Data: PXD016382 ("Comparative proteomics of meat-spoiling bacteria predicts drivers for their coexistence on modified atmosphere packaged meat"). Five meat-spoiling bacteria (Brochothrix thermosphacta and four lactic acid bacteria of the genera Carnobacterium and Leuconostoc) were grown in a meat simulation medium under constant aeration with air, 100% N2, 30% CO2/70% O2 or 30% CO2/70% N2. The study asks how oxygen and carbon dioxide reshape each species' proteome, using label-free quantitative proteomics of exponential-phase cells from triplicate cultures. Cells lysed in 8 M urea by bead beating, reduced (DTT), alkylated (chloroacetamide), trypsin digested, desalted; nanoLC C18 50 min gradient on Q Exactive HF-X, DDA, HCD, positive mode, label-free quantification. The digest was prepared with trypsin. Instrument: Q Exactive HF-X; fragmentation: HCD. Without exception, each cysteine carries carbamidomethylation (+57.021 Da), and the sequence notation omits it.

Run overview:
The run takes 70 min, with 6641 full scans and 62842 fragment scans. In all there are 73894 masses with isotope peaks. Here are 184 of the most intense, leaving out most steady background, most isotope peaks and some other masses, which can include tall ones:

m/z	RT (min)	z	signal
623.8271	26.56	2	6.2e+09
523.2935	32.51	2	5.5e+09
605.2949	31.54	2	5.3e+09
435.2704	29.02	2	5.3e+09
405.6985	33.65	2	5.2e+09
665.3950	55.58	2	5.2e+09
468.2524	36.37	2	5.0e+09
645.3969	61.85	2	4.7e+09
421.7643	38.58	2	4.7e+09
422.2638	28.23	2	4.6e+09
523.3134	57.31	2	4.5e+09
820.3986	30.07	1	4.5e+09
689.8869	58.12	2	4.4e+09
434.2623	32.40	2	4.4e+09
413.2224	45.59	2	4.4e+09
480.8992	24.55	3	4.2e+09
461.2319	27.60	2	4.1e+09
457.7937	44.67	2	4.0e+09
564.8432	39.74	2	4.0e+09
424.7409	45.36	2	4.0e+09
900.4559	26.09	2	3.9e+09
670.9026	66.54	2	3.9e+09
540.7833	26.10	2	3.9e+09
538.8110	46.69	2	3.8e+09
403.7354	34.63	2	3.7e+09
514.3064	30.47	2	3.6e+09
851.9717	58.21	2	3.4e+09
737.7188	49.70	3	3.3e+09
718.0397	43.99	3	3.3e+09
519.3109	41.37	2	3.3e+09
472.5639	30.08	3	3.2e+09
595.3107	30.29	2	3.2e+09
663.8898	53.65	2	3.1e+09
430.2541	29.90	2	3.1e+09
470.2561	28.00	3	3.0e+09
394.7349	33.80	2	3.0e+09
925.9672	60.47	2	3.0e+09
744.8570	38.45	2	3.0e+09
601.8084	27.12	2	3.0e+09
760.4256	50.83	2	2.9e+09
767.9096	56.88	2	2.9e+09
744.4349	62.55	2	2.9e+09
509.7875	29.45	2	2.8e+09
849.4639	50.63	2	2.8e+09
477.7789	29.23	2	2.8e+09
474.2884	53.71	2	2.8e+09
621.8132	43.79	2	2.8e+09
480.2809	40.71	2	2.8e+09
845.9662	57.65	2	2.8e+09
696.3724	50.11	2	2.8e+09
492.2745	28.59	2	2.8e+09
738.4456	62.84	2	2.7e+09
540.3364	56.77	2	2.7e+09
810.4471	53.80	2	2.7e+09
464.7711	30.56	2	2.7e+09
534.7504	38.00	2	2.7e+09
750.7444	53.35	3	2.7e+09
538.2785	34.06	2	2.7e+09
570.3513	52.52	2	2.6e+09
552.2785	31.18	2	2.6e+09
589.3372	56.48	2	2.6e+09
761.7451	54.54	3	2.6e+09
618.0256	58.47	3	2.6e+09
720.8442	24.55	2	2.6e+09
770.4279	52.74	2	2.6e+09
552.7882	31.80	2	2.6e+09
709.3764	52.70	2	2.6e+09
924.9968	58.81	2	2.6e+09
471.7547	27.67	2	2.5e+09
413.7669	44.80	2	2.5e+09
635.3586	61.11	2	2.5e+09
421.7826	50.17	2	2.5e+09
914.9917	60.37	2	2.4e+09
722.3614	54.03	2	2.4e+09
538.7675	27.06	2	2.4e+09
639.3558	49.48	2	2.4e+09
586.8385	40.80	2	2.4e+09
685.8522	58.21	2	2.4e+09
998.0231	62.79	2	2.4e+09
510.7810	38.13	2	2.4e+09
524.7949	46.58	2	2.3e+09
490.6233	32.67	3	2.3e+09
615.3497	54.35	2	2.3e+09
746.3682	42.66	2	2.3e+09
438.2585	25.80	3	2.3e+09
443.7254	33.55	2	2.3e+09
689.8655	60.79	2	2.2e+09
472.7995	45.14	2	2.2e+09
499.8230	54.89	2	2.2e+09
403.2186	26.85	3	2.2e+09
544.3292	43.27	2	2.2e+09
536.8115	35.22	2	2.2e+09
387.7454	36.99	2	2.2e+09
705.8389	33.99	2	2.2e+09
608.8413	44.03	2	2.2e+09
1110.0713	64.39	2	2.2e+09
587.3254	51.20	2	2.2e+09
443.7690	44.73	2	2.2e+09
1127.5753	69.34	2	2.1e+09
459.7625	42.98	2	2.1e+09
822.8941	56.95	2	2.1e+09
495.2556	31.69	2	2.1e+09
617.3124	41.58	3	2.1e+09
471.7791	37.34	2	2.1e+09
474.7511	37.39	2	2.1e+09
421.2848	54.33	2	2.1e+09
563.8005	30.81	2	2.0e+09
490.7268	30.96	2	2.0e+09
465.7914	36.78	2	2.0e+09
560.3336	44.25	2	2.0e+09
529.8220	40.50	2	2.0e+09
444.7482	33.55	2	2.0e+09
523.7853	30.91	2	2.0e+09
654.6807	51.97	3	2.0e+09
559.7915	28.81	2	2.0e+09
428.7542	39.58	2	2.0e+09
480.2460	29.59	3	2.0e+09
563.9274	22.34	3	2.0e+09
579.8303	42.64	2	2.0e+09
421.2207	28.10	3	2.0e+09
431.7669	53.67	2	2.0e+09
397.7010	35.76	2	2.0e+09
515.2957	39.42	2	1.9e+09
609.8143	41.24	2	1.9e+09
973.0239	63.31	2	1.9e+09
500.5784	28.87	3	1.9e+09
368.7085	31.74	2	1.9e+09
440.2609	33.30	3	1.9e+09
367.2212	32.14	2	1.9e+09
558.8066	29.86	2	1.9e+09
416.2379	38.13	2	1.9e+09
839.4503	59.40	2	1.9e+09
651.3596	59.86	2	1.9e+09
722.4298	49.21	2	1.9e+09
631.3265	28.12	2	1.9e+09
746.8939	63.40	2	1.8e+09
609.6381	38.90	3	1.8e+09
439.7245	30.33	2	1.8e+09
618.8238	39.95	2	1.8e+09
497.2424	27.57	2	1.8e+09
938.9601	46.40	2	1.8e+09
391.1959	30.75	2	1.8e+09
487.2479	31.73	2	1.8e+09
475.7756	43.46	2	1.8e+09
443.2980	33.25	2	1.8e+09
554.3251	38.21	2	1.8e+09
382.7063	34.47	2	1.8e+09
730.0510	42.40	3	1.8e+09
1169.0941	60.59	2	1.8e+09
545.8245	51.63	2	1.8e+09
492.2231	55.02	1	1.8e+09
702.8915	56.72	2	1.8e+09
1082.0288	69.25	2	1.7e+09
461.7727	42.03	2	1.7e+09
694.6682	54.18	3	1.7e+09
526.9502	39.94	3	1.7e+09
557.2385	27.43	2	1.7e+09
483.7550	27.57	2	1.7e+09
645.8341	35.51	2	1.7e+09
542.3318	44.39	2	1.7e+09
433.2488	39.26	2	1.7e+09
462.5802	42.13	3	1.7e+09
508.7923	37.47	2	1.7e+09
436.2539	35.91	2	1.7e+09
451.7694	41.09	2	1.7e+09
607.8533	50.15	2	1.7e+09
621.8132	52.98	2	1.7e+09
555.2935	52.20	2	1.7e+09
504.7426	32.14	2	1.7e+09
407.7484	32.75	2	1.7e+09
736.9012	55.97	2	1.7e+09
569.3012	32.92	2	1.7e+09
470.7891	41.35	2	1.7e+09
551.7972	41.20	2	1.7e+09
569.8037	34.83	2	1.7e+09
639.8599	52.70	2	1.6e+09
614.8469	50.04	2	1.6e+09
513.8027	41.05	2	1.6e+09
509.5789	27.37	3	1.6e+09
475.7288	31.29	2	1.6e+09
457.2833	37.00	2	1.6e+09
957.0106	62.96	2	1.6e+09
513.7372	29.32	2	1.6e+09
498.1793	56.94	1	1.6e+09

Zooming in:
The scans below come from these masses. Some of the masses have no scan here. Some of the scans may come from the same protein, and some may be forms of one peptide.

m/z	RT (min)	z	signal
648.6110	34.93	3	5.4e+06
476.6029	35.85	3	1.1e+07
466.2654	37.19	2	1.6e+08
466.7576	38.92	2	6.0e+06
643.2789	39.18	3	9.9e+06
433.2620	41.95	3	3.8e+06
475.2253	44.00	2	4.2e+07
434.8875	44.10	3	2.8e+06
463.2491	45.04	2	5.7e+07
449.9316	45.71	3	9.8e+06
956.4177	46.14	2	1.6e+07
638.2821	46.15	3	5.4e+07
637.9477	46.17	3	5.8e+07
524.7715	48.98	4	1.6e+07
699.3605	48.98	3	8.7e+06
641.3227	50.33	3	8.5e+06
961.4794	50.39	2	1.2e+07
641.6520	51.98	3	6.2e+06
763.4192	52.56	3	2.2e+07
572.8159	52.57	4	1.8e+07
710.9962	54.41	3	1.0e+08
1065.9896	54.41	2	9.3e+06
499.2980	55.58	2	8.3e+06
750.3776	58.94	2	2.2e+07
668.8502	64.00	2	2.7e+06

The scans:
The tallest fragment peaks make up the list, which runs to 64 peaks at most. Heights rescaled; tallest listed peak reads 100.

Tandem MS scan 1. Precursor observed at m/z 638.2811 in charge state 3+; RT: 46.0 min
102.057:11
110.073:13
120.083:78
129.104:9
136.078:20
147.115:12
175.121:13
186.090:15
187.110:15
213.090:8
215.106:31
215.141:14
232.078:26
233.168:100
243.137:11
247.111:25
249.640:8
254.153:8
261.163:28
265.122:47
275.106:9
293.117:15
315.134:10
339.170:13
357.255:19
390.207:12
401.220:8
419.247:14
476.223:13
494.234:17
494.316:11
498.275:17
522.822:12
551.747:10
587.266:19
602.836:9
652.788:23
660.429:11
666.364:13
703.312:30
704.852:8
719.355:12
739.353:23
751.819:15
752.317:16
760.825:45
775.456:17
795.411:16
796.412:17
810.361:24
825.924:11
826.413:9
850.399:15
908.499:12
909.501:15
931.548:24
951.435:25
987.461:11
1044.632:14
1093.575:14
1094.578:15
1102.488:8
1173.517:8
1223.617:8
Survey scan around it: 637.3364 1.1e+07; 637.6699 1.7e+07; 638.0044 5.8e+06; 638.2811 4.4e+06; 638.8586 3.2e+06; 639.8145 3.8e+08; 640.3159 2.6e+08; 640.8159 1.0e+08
Proposed peptide: EYVDTMADHMQETWR as its M+1 isotope
Match confidence: 99%
Ion assignments:
* 102.057 = a1
* 110.073 = Imm-H
* 136.078 = Imm-Y
* 175.121 = y1
* 265.122 = a2
* 275.106 = b2-H2O
* 293.117 = b2
* 494.234 = y7++
* 551.747 = y8++
* 587.266 = y9++
* 652.788 = y10++
* 703.312 = y11++
* 719.355 = y5
* 751.819 = y12-H2O++
* 752.317 = y12-NH3++
* 760.825 = y12++
* 810.361 = y13++
* 850.399 = y6
* 987.461 = y7
* 1102.488 = y8
* 1173.517 = y9

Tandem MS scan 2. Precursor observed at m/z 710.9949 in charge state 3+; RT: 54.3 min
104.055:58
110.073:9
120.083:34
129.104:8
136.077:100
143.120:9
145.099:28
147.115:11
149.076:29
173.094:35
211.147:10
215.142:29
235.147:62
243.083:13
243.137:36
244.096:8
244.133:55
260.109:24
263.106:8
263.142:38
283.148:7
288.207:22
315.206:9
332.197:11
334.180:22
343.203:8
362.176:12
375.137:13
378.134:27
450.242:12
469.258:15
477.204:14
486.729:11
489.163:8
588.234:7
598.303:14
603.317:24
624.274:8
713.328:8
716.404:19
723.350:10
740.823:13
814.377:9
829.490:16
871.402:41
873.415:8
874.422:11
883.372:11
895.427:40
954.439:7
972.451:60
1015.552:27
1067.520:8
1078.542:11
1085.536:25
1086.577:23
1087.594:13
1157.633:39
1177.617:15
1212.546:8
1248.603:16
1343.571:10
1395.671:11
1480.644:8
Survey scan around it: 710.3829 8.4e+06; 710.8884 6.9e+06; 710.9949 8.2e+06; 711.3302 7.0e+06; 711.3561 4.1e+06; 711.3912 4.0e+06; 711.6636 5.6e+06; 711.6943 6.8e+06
Proposed peptide: MQDFDVFYLTGTDEHGQK
Match confidence: 99%
Ion assignments:
* 104.055 = Imm-M
* 110.073 = Imm-H
* 120.083 = Imm-F
* 129.104 = y1-H2O
* 136.077 = Imm-Y
* 147.115 = y1
* 243.083 = b2-NH3
* 260.109 = b2
* 332.197 = y3
* 362.176 = internal-FDV
* 375.137 = b3
* 378.134 = internal-DFD
* 469.258 = y4
* 477.204 = internal-DFDV
* 486.729 = y9++
* 598.303 = y5
* 713.328 = y6
* 814.377 = y7
* 871.402 = y8
* 883.372 = b7
* 954.439 = y9-H2O
* 972.451 = y9
* 1067.520 = y10-H2O
* 1085.536 = y10
* 1248.603 = y11
* 1395.671 = y12
Looks chimeric with: YVAAGELIAEDLR, 2+, precursor 710.39. Ions: b2 263.142, y2 288.207, b3 334.180, y5 603.317, y6 716.404, y7 829.490, y9 1015.552, y11 1157.633

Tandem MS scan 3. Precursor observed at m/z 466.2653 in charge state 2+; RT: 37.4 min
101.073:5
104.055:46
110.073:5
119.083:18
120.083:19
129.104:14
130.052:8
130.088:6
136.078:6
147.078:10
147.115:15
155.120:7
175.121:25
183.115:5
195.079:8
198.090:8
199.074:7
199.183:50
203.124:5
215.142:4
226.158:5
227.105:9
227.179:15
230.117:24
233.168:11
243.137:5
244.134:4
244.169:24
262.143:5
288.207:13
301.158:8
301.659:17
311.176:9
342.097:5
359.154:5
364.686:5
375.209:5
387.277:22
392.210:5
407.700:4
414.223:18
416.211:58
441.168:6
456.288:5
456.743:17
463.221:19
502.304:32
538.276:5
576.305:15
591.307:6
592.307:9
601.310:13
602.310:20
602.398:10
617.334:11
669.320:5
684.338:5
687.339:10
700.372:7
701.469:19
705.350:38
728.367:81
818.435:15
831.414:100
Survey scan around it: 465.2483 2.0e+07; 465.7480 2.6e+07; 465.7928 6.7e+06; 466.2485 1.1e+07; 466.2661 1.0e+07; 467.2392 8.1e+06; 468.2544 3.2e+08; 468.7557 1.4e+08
Proposed peptide: LLEISNDK
Match confidence: 99%
Ion assignments:
* 129.104 = y1-H2O
* 130.088 = y1-NH3
* 147.115 = y1
* 199.183 = a2
* 227.179 = b2
* 244.134 = y2-H2O
* 262.143 = y2
* 463.221 = y4
* 576.305 = y5
* 687.339 = y6-H2O
* 705.350 = y6
* 818.435 = y7

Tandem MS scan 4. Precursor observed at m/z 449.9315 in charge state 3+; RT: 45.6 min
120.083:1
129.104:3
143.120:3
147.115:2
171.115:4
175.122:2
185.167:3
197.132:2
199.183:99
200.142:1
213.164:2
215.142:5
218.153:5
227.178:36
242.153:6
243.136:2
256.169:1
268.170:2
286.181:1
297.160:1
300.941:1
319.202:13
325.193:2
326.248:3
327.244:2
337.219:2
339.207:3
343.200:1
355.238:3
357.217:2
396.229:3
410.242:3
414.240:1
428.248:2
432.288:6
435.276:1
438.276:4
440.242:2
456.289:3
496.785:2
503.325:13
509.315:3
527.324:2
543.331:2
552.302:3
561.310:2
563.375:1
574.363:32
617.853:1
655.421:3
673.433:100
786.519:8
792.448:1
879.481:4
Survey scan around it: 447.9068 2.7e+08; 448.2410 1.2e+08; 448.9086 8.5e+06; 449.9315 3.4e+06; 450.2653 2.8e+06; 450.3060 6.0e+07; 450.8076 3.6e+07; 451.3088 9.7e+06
Compared with scan 3, this peptide measures about 416.26 Da heavier. Recurring here: scan 3's b2. Shifted by that mass: that scan's y1 to 563.375 (y4 here), y4 to 879.481 (y7 here).
Proposed peptide: LLEISNDKFIR
Match confidence: 99%
Ion assignments:
* 120.083 = Imm-F
* 175.122 = y1
* 199.183 = a2
* 227.178 = b2
* 435.276 = y3
* 440.242 = y7++
* 496.785 = y8++
* 552.302 = y9-H2O++
* 561.310 = y9++
* 563.375 = y4
* 617.853 = y10++
* 792.448 = y6
* 879.481 = y7
Looks chimeric with: LIVAALTAK, 2+, precursor 450.31. Ions: y1 147.115, y2 218.153, y3 319.202, b3 326.248, y4 432.288, y5 503.325, y6 574.363, y7 673.433, y8 786.519

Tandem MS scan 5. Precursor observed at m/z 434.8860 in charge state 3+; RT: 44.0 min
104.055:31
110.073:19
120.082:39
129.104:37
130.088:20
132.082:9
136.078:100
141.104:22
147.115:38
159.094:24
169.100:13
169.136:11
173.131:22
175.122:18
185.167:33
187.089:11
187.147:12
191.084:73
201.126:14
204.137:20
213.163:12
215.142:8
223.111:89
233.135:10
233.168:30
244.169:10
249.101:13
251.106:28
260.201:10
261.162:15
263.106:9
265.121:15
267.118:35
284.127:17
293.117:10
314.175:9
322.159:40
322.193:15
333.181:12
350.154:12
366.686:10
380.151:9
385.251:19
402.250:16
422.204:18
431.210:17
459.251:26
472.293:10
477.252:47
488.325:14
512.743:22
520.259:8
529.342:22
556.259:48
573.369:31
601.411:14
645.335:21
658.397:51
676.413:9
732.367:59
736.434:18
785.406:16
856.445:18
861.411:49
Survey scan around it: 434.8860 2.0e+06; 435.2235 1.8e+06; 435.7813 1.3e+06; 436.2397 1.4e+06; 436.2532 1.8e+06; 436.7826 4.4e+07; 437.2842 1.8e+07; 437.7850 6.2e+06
Proposed peptide: YWPADVHMVGK
Match confidence: 99%
Ion assignments:
* 104.055 = Imm-M
* 110.073 = Imm-H
* 129.104 = y1-H2O
* 130.088 = y1-NH3
* 136.078 = Imm-Y
* 147.115 = y1
* 159.094 = Imm-W
* 204.137 = y2
* 284.127 = internal-PAD
* 322.159 = a2
* 350.154 = b2
* 477.252 = y9++
* 520.259 = internal-PADVH
* 785.406 = y7
* 856.445 = y8

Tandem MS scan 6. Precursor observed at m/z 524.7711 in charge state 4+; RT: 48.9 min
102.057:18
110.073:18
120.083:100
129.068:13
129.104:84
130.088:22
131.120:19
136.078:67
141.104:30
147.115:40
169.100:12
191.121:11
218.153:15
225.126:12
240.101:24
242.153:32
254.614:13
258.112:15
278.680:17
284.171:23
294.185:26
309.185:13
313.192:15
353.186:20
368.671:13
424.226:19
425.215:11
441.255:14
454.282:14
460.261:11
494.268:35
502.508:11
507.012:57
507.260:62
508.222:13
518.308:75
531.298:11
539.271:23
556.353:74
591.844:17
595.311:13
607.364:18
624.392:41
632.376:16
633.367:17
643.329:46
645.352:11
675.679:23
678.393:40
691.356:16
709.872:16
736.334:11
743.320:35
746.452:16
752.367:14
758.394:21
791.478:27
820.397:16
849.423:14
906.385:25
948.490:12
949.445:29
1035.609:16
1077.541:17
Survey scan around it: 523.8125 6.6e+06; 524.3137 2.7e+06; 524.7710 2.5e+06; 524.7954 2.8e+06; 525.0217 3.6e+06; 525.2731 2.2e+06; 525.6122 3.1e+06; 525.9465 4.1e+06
Proposed peptide: APSGHEVELVKEESYFFK
Match confidence: 99%
Ion assignments:
* 102.057 = Imm-E
* 110.073 = Imm-H
* 120.083 = Imm-F
* 129.104 = y1-H2O
* 130.088 = y1-NH3
* 136.078 = Imm-Y
* 141.104 = a2
* 147.115 = y1
* 169.100 = b2
* 294.185 = y2
* 424.226 = y3-NH3
* 441.255 = y3
* 507.012 = y17++++
* 507.260 = y17++++ 13C
* 508.222 = internal-PSGHE
* 539.271 = y8++
* 595.311 = y14+++
* 643.329 = y16+++
* 645.352 = y10++
* 675.679 = y17+++
* 691.356 = y5
* 709.872 = y11++
* 820.397 = y6
* 949.445 = y7
* 1077.541 = y8

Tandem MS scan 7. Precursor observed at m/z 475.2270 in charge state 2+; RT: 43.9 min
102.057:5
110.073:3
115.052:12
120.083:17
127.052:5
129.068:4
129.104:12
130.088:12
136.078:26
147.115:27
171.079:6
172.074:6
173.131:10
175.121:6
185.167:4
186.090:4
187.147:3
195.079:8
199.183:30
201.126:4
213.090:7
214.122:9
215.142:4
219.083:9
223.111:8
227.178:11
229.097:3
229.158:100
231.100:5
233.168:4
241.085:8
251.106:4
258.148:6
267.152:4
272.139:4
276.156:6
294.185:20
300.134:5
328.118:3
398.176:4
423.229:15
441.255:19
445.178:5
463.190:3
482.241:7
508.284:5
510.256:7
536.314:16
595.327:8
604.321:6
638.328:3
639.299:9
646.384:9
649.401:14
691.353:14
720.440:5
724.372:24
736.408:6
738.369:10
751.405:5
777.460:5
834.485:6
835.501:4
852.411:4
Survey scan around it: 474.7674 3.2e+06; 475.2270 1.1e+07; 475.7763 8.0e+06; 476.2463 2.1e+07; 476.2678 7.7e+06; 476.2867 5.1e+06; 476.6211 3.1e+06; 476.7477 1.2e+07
Compared with scan 6, the neutral mass is about 1146.62 Da lighter. The peaks in common include scan 6's y1, y2, y3 and y5.
Proposed peptide: EESYFFK
Match confidence: 95%
Ion assignments:
* 102.057 = a1
* 120.083 = Imm-F
* 129.104 = y1-H2O
* 130.088 = y1-NH3
* 136.078 = Imm-Y
* 147.115 = y1
* 231.100 = a2
* 241.085 = b2-H2O
* 294.185 = y2
* 328.118 = b3-H2O
* 398.176 = internal-SYF
* 441.255 = y3
* 604.321 = y4
* 691.353 = y5
Looks chimeric with: GGGGALLFEK, 2+, precursor 474.77. Ions: b2 115.052, b3 172.074, b4 229.097, b5 300.134, y3 423.229, y4 536.314, y5 649.401, y6 720.440, y7 777.460, y8 834.485

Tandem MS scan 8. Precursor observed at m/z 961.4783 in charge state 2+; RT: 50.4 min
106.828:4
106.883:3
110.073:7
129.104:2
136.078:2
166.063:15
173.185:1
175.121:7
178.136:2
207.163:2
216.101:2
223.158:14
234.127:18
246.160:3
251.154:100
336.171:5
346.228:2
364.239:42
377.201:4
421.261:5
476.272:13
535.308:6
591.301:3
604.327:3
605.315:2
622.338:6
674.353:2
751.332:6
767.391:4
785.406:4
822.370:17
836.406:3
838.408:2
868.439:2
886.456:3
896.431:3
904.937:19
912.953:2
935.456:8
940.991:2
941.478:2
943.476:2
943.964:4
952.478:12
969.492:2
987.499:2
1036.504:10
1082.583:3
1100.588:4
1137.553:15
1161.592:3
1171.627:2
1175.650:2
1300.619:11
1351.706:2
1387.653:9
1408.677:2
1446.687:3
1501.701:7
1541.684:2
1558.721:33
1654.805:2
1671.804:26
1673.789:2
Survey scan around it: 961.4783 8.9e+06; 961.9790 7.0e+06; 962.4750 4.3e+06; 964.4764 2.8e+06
Proposed peptide: LHIGNSYTTIACDVMAR
Match confidence: 99%
Ion assignments:
* 110.073 = Imm-H
* 136.078 = Imm-Y
* 175.121 = y1
* 223.158 = a2
* 246.160 = y2
* 251.154 = b2
* 346.228 = b3-H2O
* 364.239 = b3
* 377.201 = y3
* 421.261 = b4
* 476.272 = y4
* 535.308 = b5
* 591.301 = y5
* 604.327 = b6-H2O
* 605.315 = b6-NH3
* 622.338 = b6
* 751.332 = y6
* 767.391 = b7-H2O
* 785.406 = b7
* 822.370 = y7
* 836.406 = y15++
* 868.439 = b8-H2O
* 886.456 = b8
* 896.431 = y16-NH3++
* 904.937 = y16++
* 935.456 = y8
* 952.478 = prec-H2O++
* 969.492 = b9-H2O
* 987.499 = b9
* 1036.504 = y9
* 1082.583 = b10-H2O
* 1100.588 = b10
* 1137.553 = y10
* 1171.627 = b11
* 1300.619 = y11
* 1387.653 = y12
* 1446.687 = b13
* 1501.701 = y13
* 1541.684 = y14-NH3
* 1558.721 = y14
* 1671.804 = y15

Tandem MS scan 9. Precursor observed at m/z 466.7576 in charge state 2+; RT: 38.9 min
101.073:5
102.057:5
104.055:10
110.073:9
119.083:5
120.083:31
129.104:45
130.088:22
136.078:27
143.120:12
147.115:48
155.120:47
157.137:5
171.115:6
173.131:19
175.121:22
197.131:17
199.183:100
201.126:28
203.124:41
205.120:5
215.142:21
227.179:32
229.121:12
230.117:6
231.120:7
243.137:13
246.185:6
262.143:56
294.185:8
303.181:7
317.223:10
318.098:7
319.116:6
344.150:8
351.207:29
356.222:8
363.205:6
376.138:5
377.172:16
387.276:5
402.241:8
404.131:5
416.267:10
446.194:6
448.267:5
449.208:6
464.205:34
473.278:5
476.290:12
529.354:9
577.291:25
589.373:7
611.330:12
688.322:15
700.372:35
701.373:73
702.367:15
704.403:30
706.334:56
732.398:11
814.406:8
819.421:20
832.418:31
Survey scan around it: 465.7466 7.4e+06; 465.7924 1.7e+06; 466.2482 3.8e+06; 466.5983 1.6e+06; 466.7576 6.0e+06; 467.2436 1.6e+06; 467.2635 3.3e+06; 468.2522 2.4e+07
Compared with scan 3, the neutral mass is about 0.98 Da heavier. Recurring here: scan 3's b2, y1 and y2. Shifted by that mass: that scan's y4 to 464.205, y5 to 577.291, y6 to 706.334, y7 to 819.421.
Proposed peptide: LLEISN(+0.98)DK
Match confidence: 99%
Ion assignments:
* 102.057 = Imm-E
* 129.104 = y1-H2O
* 130.088 = y1-NH3
* 147.115 = y1
* 199.183 = a2
* 227.179 = b2
* 262.143 = y2
* 318.098 = internal-SN(+0.98)D
* 356.222 = b3
* 377.172 = y3
* 446.194 = y4-H2O
* 464.205 = y4
* 577.291 = y5
* 688.322 = y6-H2O
* 706.334 = y6
* 819.421 = y7

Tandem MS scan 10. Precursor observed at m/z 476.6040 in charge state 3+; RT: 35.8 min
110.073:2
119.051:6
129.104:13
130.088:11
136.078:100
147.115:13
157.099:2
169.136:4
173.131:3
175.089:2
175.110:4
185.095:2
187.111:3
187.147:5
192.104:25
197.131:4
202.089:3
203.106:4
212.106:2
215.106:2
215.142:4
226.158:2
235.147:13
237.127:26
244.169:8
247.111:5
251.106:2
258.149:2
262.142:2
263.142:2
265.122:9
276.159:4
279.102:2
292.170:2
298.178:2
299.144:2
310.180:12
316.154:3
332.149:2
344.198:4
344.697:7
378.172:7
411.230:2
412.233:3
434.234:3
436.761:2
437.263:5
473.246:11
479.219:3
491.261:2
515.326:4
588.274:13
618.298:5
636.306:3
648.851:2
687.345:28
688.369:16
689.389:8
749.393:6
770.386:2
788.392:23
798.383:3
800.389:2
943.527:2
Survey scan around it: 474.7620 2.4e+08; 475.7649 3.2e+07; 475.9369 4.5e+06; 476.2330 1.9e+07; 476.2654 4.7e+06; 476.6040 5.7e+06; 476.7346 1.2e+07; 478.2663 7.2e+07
Proposed peptide: IENKADELGITPK
Match confidence: 90%
Ion assignments:
* 129.104 = y1-H2O
* 130.088 = y1-NH3
* 147.115 = y1
* 215.142 = a2
* 226.158 = y2-H2O
* 244.169 = y2
* 515.326 = y5
* 648.851 = y12-H2O++
* 800.389 = b7
* 943.527 = y9

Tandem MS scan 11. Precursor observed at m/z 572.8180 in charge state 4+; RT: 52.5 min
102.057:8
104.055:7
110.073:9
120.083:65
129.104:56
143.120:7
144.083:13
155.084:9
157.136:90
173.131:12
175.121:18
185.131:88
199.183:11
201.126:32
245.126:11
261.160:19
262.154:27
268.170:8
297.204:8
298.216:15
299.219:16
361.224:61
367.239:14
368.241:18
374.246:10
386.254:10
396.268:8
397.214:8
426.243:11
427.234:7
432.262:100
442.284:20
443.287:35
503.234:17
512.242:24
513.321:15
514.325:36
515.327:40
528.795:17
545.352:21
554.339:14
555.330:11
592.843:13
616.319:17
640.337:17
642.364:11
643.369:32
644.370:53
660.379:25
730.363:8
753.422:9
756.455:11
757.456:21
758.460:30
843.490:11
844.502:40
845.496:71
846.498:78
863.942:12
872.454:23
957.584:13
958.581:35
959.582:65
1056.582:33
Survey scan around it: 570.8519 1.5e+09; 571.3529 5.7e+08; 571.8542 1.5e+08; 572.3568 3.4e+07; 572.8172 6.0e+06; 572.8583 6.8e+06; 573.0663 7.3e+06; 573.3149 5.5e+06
Proposed peptide: KNEMINNFIKPGLEDLAVSR
Match confidence: 99%
Ion assignments:
* 102.057 = Imm-E
* 104.055 = Imm-M
* 120.083 = Imm-F
* 175.121 = y1
* 245.126 = y2-NH3
* 262.154 = y2
* 268.170 = internal-PGL
* 361.224 = y3
* 396.268 = internal-IKPG
* 397.214 = internal-PGLE
* 432.262 = y4
* 503.234 = b4
* 512.242 = internal-PGLED
* 528.795 = y10++
* 545.352 = y5
* 592.843 = y11++
* 616.319 = b5
* 642.364 = y6-H2O
* 660.379 = y6
* 730.363 = b6
* 863.942 = b15-NH3++
* 872.454 = b15++
* 1056.582 = y10

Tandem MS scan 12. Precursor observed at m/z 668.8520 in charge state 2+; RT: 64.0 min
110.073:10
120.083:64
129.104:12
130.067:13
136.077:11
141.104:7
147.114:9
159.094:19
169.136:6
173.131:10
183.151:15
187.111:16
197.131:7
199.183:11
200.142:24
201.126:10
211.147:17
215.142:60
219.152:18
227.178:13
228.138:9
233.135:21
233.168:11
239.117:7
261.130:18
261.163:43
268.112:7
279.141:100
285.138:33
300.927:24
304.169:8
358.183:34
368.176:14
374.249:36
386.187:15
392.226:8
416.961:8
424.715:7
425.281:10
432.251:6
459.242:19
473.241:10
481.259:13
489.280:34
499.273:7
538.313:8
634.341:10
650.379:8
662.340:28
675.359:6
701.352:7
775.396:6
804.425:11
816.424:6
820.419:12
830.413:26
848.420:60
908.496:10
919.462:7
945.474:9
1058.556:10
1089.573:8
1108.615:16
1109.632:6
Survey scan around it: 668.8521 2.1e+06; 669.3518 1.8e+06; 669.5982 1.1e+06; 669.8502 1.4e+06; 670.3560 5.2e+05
Proposed peptide: FHTIYWPIM(+15.99)L
Match confidence: 99%
Ion assignments:
* 110.073 = Imm-H
* 120.083 = Imm-F
* 136.077 = Imm-Y
* 159.094 = Imm-W
* 183.151 = internal-PI-CO
* 211.147 = internal-PI
* 215.142 = y2-CH4SO
* 239.117 = internal-HT
* 261.130 = y2-H2O
* 279.141 = y2
* 285.138 = b2
* 358.183 = internal-PIM(+15.99)
* 368.176 = b3-H2O
* 386.187 = b3
* 392.226 = y3
* 424.715 = b6++
* 425.281 = y4-CH4SO
* 473.241 = b7++
* 481.259 = b4-H2O
* 489.280 = y4
* 499.273 = b4
* 634.341 = a5
* 662.340 = b5
* 675.359 = y5
* 820.419 = a6
* 830.413 = b6-H2O
* 848.420 = b6
* 945.474 = b7
* 1058.556 = b8

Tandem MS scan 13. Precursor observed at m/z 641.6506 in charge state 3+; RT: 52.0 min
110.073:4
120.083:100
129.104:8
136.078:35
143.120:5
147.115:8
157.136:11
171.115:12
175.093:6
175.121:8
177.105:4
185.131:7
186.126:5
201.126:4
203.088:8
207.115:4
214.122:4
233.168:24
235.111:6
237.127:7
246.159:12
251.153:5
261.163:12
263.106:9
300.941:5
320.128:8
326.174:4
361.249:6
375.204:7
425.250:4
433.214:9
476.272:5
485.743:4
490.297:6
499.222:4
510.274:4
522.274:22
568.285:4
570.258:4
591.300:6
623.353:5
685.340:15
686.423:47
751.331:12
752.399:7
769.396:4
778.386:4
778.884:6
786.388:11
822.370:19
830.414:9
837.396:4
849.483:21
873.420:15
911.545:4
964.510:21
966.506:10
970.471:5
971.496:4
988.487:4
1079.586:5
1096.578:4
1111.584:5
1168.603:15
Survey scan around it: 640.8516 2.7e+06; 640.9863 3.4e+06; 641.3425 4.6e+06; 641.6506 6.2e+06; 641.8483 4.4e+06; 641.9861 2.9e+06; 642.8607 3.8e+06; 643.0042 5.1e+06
Compared with scan 8, the neutral mass is about 0.99 Da heavier. Recurring here: that scan's b2, y1, y2, y4, y5, y6 and y7. Moved by the same mass: scan 8's b7 to 786.388, b9 to 988.487.
Proposed peptide: LHIGN(+0.98)SYTTIACDVMAR
Match confidence: 90%
Ion assignments:
* 110.073 = Imm-H
* 136.078 = Imm-Y
* 175.121 = y1
* 246.159 = y2
* 251.153 = b2
* 476.272 = y4
* 485.743 = b9-H2O++
* 591.300 = y5
* 751.331 = y6
* 786.388 = b7
* 822.370 = y7
* 970.471 = b9-H2O
* 988.487 = b9

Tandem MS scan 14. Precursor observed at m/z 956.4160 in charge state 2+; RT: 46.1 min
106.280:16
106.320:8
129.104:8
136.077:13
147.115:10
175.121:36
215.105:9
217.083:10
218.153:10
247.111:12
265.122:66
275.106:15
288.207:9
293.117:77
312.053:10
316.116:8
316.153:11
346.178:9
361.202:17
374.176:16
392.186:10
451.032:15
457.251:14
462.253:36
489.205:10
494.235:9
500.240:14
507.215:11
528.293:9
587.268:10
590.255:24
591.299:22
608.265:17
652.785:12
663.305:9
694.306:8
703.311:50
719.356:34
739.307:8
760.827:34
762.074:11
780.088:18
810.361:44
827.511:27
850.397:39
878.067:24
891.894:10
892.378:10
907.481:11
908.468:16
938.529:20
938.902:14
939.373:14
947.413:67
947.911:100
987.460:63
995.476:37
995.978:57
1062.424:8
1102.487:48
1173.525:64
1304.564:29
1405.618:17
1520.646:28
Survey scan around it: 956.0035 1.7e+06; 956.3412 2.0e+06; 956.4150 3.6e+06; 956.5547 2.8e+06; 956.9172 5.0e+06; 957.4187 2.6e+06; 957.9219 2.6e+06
Proposed peptide: EYVDTMADHMQETWR
Match confidence: 99%
Ion assignments:
* 136.077 = Imm-Y
* 175.121 = y1
* 215.105 = internal-VD
* 217.083 = internal-DT
* 265.122 = a2
* 275.106 = b2-H2O
* 293.117 = b2
* 316.153 = internal-VDT
* 361.202 = y2
* 374.176 = b3-H2O
* 392.186 = b3
* 462.253 = y3
* 489.205 = b4-H2O
* 494.235 = y7++
* 507.215 = b4
* 587.268 = y9++
* 590.255 = b5-H2O
* 591.299 = y4
* 608.265 = b5
* 652.785 = y10++
* 694.306 = y11-H2O++
* 703.311 = y11++
* 719.356 = y5
* 739.307 = b6
* 760.827 = y12++
* 810.361 = y13++
* 850.397 = y6
* 891.894 = y14++
* 947.413 = prec-H2O++
* 947.911 = prec-NH3++
* 987.460 = y7
* 1062.424 = b9
* 1102.487 = y8
* 1173.525 = y9
* 1304.564 = y10
* 1405.618 = y11
* 1520.646 = y12

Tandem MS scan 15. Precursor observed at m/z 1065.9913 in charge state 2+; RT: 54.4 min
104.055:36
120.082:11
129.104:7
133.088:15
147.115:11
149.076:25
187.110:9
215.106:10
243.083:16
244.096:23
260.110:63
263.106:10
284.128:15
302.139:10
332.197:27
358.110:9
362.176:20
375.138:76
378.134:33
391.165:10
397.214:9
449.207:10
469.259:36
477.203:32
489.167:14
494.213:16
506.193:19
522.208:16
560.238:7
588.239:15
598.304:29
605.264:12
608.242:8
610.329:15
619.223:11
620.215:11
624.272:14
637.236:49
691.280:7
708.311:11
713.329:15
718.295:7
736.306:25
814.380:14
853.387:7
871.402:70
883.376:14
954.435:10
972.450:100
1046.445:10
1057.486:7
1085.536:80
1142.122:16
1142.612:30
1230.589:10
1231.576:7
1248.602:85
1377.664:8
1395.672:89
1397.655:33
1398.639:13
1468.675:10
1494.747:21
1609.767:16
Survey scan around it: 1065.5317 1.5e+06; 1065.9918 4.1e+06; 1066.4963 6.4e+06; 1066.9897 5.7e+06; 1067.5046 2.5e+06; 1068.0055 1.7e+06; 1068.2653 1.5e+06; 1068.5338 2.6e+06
Same neutral mass as scan 2, in a different charge state and at about the same time. Shared peaks include scan 2's y5, y6, y7, y8, y9, y10, y11 and y12.
Proposed peptide: MQDFDVFYLTGTDEHGQK
Match confidence: 99%
Ion assignments:
* 104.055 = Imm-M
* 120.082 = Imm-F
* 129.104 = y1-H2O
* 147.115 = y1
* 187.110 = internal-DV-CO
* 215.106 = internal-DV
* 243.083 = b2-NH3
* 244.096 = internal-QD
* 260.110 = b2
* 263.106 = internal-DF
* 332.197 = y3
* 358.110 = b3-NH3
* 362.176 = internal-FDV
* 375.138 = b3
* 378.134 = internal-DFD
* 391.165 = internal-QDF
* 469.259 = y4
* 477.203 = internal-DFDV
* 494.213 = a4
* 506.193 = internal-QDFD
* 522.208 = b4
* 598.304 = y5
* 619.223 = b5-H2O
* 620.215 = b5-NH3
* 637.236 = b5
* 708.311 = a6
* 713.329 = y6
* 718.295 = b6-H2O
* 736.306 = b6
* 814.380 = y7
* 853.387 = y8-H2O
* 871.402 = y8
* 883.376 = b7
* 954.435 = y9-H2O
* 972.450 = y9
* 1046.445 = b8
* 1085.536 = y10
* 1230.589 = y11-H2O
* 1231.576 = y11-NH3
* 1248.602 = y11
* 1377.664 = y12-H2O
* 1395.672 = y12
* 1494.747 = y13
* 1609.767 = y14

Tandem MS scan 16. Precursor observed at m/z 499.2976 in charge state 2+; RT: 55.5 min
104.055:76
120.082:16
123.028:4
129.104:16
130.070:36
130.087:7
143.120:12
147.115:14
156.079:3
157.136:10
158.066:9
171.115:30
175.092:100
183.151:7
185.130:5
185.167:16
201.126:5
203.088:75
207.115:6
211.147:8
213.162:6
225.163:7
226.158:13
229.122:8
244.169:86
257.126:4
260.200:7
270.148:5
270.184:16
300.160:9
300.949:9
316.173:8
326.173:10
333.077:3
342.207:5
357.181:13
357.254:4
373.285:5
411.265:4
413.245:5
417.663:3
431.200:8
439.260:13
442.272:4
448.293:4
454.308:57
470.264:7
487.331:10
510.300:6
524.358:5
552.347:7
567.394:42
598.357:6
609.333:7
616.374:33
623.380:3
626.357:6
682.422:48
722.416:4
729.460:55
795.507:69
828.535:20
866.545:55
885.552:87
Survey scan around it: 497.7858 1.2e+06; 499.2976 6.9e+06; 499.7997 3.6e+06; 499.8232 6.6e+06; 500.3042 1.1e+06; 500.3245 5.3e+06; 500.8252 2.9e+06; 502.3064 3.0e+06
Proposed peptide: MALDLPLPK
Match confidence: 99%
Ion assignments:
* 104.055 = Imm-M
* 129.104 = y1-H2O
* 130.087 = y1-NH3
* 147.115 = y1
* 157.136 = internal-AL-CO
* 175.092 = a2
* 183.151 = internal-LP-CO
* 185.130 = internal-AL
* 201.126 = internal-LD-CO
* 203.088 = b2
* 211.147 = internal-LP
* 226.158 = y2-H2O
* 229.122 = internal-LD
* 244.169 = y2
* 300.160 = internal-ALD
* 316.173 = b3
* 326.173 = internal-DLP
* 342.207 = internal-LDL
* 357.254 = y3
* 413.245 = internal-ALDL
* 431.200 = b4
* 439.260 = internal-LDLP
* 454.308 = y4
* 567.394 = y5
* 682.422 = y6
* 795.507 = y7
* 866.545 = y8

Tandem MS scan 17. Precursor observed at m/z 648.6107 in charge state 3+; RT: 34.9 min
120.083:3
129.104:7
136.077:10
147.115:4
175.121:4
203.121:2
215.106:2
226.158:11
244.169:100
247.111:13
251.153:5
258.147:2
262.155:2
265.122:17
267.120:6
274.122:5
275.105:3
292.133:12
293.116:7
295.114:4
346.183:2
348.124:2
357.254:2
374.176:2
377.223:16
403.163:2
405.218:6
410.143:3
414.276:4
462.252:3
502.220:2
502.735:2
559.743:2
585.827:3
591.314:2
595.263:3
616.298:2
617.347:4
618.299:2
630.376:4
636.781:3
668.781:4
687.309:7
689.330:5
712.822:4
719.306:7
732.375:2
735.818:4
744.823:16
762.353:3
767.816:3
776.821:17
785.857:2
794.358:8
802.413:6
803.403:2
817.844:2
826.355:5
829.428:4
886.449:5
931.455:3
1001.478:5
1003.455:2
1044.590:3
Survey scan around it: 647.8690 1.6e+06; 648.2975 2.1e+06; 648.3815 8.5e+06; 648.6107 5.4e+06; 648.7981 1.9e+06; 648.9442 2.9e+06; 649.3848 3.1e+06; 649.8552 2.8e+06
Against scan 14, the neutral mass is about 31.99 Da heavier. Recurring here: that scan's b2, y1 and y3. Shifted by that mass, divided by the ion's charge: that scan's y10++ to 668.781, y11++ to 719.306, y12++ to 776.821, y13++ to 826.355.
Proposed peptide: EYVDTM(+15.99)ADHM(+15.99)QETWR
Match confidence: 99%
Ion assignments:
* 136.077 = Imm-Y
* 175.121 = y1
* 265.122 = a2
* 275.105 = b2-H2O
* 293.116 = b2
* 374.176 = b3-H2O
* 462.252 = y3
* 559.743 = y8++
* 595.263 = y9++
* 636.781 = y10-CH4SO++
* 668.781 = y10++
* 687.309 = y11-CH4SO++
* 719.306 = y11++
* 744.823 = y12-CH4SO++
* 767.816 = y12-H2O++
* 776.821 = y12++
* 794.358 = y13-CH4SO++
* 817.844 = y13-NH3++
* 826.355 = y13++
* 1003.455 = y7

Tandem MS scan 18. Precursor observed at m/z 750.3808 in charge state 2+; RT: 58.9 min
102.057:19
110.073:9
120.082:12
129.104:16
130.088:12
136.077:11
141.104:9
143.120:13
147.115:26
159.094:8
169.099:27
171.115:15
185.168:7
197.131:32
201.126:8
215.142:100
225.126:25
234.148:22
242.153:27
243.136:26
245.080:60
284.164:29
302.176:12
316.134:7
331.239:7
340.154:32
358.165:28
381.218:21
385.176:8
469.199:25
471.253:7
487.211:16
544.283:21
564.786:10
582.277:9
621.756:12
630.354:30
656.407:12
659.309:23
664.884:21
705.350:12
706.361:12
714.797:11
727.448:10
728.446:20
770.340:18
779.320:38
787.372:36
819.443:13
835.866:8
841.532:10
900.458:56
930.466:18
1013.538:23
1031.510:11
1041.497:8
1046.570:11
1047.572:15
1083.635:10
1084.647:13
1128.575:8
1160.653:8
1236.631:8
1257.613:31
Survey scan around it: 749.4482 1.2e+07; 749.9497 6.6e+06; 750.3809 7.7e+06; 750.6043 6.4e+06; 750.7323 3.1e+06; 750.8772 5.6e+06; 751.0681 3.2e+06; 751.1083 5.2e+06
Proposed peptide: unknown

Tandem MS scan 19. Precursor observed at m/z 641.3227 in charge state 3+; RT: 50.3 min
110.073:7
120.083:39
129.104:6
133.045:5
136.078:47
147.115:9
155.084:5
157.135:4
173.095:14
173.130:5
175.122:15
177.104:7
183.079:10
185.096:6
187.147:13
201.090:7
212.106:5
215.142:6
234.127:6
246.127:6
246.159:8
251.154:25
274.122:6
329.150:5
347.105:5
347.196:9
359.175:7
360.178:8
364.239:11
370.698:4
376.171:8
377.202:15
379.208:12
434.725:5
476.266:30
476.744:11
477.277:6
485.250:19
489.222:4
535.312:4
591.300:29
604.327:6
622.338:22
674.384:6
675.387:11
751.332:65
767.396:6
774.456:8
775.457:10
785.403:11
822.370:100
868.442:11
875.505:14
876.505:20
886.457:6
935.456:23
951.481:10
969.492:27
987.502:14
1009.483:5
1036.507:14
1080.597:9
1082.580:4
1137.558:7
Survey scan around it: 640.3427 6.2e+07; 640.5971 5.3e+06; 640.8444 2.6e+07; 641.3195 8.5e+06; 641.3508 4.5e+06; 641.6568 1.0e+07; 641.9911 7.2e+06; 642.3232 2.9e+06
The same neutral mass as scan 8, at another charge and at about the same time. Recurring here: that scan's y3, y4, y5, y6, y7, y8, y9 and y10.
Proposed peptide: LHIGNSYTTIACDVMAR
Match confidence: 99%
Ion assignments:
* 110.073 = Imm-H
* 133.045 = Imm-C(cam)
* 136.078 = Imm-Y
* 175.122 = y1
* 187.147 = internal-TI-CO
* 215.142 = internal-TI
* 246.159 = y2
* 251.154 = b2
* 347.105 = internal-ACD
* 360.178 = y3-NH3
* 364.239 = b3
* 376.171 = y6++
* 377.202 = y3
* 434.725 = b8-H2O++
* 476.266 = y4
* 485.250 = b9-H2O++
* 591.300 = y5
* 604.327 = b6-H2O
* 622.338 = b6
* 751.332 = y6
* 767.396 = b7-H2O
* 785.403 = b7
* 822.370 = y7
* 868.442 = b8-H2O
* 886.457 = b8
* 935.456 = y8
* 969.492 = b9-H2O
* 987.502 = b9
* 1036.507 = y9
* 1082.580 = b10-H2O
* 1137.558 = y10

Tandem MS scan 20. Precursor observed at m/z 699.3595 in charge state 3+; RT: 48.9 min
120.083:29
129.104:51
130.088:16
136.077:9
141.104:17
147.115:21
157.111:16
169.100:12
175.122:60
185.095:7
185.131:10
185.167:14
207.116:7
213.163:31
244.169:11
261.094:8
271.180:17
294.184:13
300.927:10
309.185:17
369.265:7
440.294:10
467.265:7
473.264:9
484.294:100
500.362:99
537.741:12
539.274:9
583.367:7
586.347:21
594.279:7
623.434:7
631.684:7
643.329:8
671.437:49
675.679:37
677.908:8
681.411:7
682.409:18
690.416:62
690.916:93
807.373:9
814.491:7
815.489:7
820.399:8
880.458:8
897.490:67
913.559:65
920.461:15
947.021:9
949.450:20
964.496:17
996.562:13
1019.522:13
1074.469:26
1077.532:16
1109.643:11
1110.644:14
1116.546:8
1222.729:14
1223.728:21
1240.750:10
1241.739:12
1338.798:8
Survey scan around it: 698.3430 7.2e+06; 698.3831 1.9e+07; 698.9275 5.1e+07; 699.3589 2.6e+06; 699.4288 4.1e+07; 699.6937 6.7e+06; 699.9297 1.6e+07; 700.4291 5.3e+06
Same neutral mass as scan 6, at another charge and at about the same time. Recurring here: that scan's y1, y2, y6, y7, y8, y8++, y16+++ and y17+++.
Proposed peptide: APSGHEVELVKEESYFFK
Match confidence: 90%
Ion assignments:
* 120.083 = Imm-F
* 129.104 = y1-H2O
* 130.088 = y1-NH3
* 136.077 = Imm-Y
* 141.104 = a2
* 147.115 = y1
* 169.100 = b2
* 294.184 = y2
* 539.274 = y8++
* 643.329 = y16+++
* 675.679 = y17+++
* 807.373 = b8
* 820.399 = y6
* 920.461 = b9
* 949.450 = y7
* 964.496 = y16++
* 1019.522 = b10
* 1077.532 = y8

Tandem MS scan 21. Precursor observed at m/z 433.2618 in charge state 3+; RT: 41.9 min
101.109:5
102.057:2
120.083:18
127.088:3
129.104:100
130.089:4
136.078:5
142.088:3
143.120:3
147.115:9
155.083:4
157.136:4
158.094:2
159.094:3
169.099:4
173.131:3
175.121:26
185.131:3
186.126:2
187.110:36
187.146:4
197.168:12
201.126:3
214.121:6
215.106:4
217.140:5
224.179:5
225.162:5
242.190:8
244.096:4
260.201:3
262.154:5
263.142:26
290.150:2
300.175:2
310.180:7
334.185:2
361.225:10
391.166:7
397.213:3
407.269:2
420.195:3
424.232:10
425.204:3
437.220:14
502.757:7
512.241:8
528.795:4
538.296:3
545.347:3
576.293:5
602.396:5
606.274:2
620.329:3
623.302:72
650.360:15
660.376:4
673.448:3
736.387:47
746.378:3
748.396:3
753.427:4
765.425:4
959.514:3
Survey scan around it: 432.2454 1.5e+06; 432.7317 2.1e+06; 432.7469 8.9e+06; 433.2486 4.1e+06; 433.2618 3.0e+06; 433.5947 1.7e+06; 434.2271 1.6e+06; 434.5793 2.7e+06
Compared with scan 11, this peptide measures about 990.48 Da lighter. Shared peaks include scan 11's y1, y2, y3, y5, y6 and y10++.
Proposed peptide: IKPGLEDLAVSR
Match confidence: 99%
Ion assignments:
* 101.109 = Imm-K
* 102.057 = Imm-E
* 158.094 = y1-NH3
* 175.121 = y1
* 224.179 = b2-H2O
* 225.162 = b2-NH3
* 242.190 = b2
* 262.154 = y2
* 361.225 = y3
* 397.213 = internal-PGLE
* 512.241 = internal-PGLED
* 528.795 = y10++
* 545.347 = y5
* 660.376 = y6
* 753.427 = b7

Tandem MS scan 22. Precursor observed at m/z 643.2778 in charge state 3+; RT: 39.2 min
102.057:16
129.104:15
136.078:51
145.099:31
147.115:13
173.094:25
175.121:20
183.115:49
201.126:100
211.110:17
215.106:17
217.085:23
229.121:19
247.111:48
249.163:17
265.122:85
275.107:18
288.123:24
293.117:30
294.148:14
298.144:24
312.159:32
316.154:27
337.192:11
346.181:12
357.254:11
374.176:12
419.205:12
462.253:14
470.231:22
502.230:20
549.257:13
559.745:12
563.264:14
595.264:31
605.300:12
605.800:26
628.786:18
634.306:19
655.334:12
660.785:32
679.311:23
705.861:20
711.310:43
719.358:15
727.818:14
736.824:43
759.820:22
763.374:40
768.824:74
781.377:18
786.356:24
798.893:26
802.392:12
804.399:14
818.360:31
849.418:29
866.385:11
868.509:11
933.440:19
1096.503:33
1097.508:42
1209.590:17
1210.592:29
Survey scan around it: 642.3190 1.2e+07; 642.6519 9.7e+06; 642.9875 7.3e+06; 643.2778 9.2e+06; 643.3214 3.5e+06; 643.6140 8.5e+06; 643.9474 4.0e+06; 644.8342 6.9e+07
Against scan 17, the neutral mass is about 16.00 Da lighter. Shared peaks include that scan's b2, y1, y3, y8++ and y9++. Shifted by that mass, divided by the ion's charge: that scan's y10++ to 660.785, y11++ to 711.310, y12++ to 768.824, y13++ to 818.360.
Proposed peptide: EYVDTMADHM(+15.99)QETWR
Match confidence: 99%
Ion assignments:
* 102.057 = a1
* 136.078 = Imm-Y
* 175.121 = y1
* 265.122 = a2
* 275.107 = b2-H2O
* 293.117 = b2
* 298.144 = internal-VDT-H2O
* 316.154 = internal-VDT
* 374.176 = b3-H2O
* 462.253 = y3
* 470.231 = y7-CH4SO++
* 502.230 = y7++
* 559.745 = y8++
* 563.264 = y9-CH4SO++
* 595.264 = y9++
* 628.786 = y10-CH4SO++
* 660.785 = y10++
* 679.311 = y11-CH4SO++
* 711.310 = y11++
* 719.358 = y5
* 736.824 = y12-CH4SO++
* 759.820 = y12-H2O++
* 768.824 = y12++
* 786.356 = y13-CH4SO++
* 802.392 = y6-CH4SO
* 818.360 = y13++
Looks chimeric with: EVTADTVIYEENEERK, 3+, precursor 642.32. Ions: y1 147.115, b2 229.121, y6 804.399, y7 933.440, y8 1096.503, y9 1209.590

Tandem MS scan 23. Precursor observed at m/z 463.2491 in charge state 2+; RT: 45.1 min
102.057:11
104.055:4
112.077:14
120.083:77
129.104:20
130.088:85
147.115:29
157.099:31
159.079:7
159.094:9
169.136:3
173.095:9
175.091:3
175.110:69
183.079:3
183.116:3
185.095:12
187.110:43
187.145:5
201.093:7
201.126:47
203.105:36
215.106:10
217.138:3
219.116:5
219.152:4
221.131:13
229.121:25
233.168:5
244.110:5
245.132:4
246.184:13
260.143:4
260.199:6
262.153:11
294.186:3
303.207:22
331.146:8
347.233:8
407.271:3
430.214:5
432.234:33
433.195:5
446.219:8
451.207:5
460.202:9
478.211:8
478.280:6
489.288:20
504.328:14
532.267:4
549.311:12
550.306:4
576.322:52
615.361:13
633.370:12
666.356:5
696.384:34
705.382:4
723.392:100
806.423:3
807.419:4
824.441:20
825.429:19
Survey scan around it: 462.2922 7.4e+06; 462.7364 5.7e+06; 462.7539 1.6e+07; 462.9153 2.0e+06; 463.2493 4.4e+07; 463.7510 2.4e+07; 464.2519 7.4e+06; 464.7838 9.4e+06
Proposed peptide: TTFSWGVK
Match confidence: 99%
Ion assignments:
* 120.083 = Imm-F
* 129.104 = y1-H2O
* 130.088 = y1-NH3
* 147.115 = y1
* 157.099 = internal-GV
* 159.094 = Imm-W
* 175.110 = a2
* 185.095 = b2-H2O
* 203.105 = b2
* 244.110 = internal-WG
* 246.184 = y2
* 303.207 = y3
* 331.146 = internal-SWG
* 430.214 = internal-SWGV
* 478.211 = internal-FSWG
* 489.288 = y4
* 576.322 = y5
* 705.382 = y6-H2O
* 723.392 = y6
* 806.423 = y7-H2O
* 807.419 = y7-NH3
* 824.441 = y7
Looks chimeric with: VEFAMTVK, 2+, precursor 462.75. Ions: b2 229.121, y3 347.233, y5 549.311, y6 696.384, y7 825.429

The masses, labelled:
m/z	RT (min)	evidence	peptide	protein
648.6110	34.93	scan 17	EYVDTM(+15.99)ADHM(+15.99)QETWR	metG
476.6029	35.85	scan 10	IENKADELGITPK	metG
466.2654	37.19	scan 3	LLEISNDK	metG
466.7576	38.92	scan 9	LLEISN(+0.98)DK	metG
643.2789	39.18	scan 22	EYVDTMADHM(+15.99)QETWR	metG
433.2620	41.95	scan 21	IKPGLEDLAVSR	metG
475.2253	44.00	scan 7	EESYFFK	metG
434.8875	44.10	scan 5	YWPADVHMVGK	metG
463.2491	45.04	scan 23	TTFSWGVK	metG
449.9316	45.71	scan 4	LLEISNDKFIR	metG
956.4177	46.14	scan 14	EYVDTMADHMQETWR	metG
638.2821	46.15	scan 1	EYVDTMADHMQETWR as its M+1 isotope	metG
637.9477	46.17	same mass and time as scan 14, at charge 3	EYVDTMADHMQETWR	metG
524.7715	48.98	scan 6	APSGHEVELVKEESYFFK	metG
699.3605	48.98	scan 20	APSGHEVELVKEESYFFK	metG
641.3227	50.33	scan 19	LHIGNSYTTIACDVMAR	metG
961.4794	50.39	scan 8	LHIGNSYTTIACDVMAR	metG
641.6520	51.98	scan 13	LHIGN(+0.98)SYTTIACDVMAR	metG
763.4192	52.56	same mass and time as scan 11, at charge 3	KNEMINNFIKPGLEDLAVSR	metG
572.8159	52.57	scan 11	KNEMINNFIKPGLEDLAVSR	metG
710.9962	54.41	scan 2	MQDFDVFYLTGTDEHGQK	metG
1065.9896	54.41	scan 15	MQDFDVFYLTGTDEHGQK	metG
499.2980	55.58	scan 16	MALDLPLPK	metG
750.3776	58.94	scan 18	not assigned	-
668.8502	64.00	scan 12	FHTIYWPIM(+15.99)L	metG

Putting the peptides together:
- Scans 1, 2, 3, 4, 5, 6, 7, 8, 9, 10, 11, 12, 13, 14, 15, 16, 17, 19, 20, 21, 22 and 23: 14 peptides of Methionine--tRNA ligase (metG, A0AAW9JS14). These scans cover residues 20-36, 40-96, 157-174, 199-226, 262-272 and 277-295 of its 671 residues.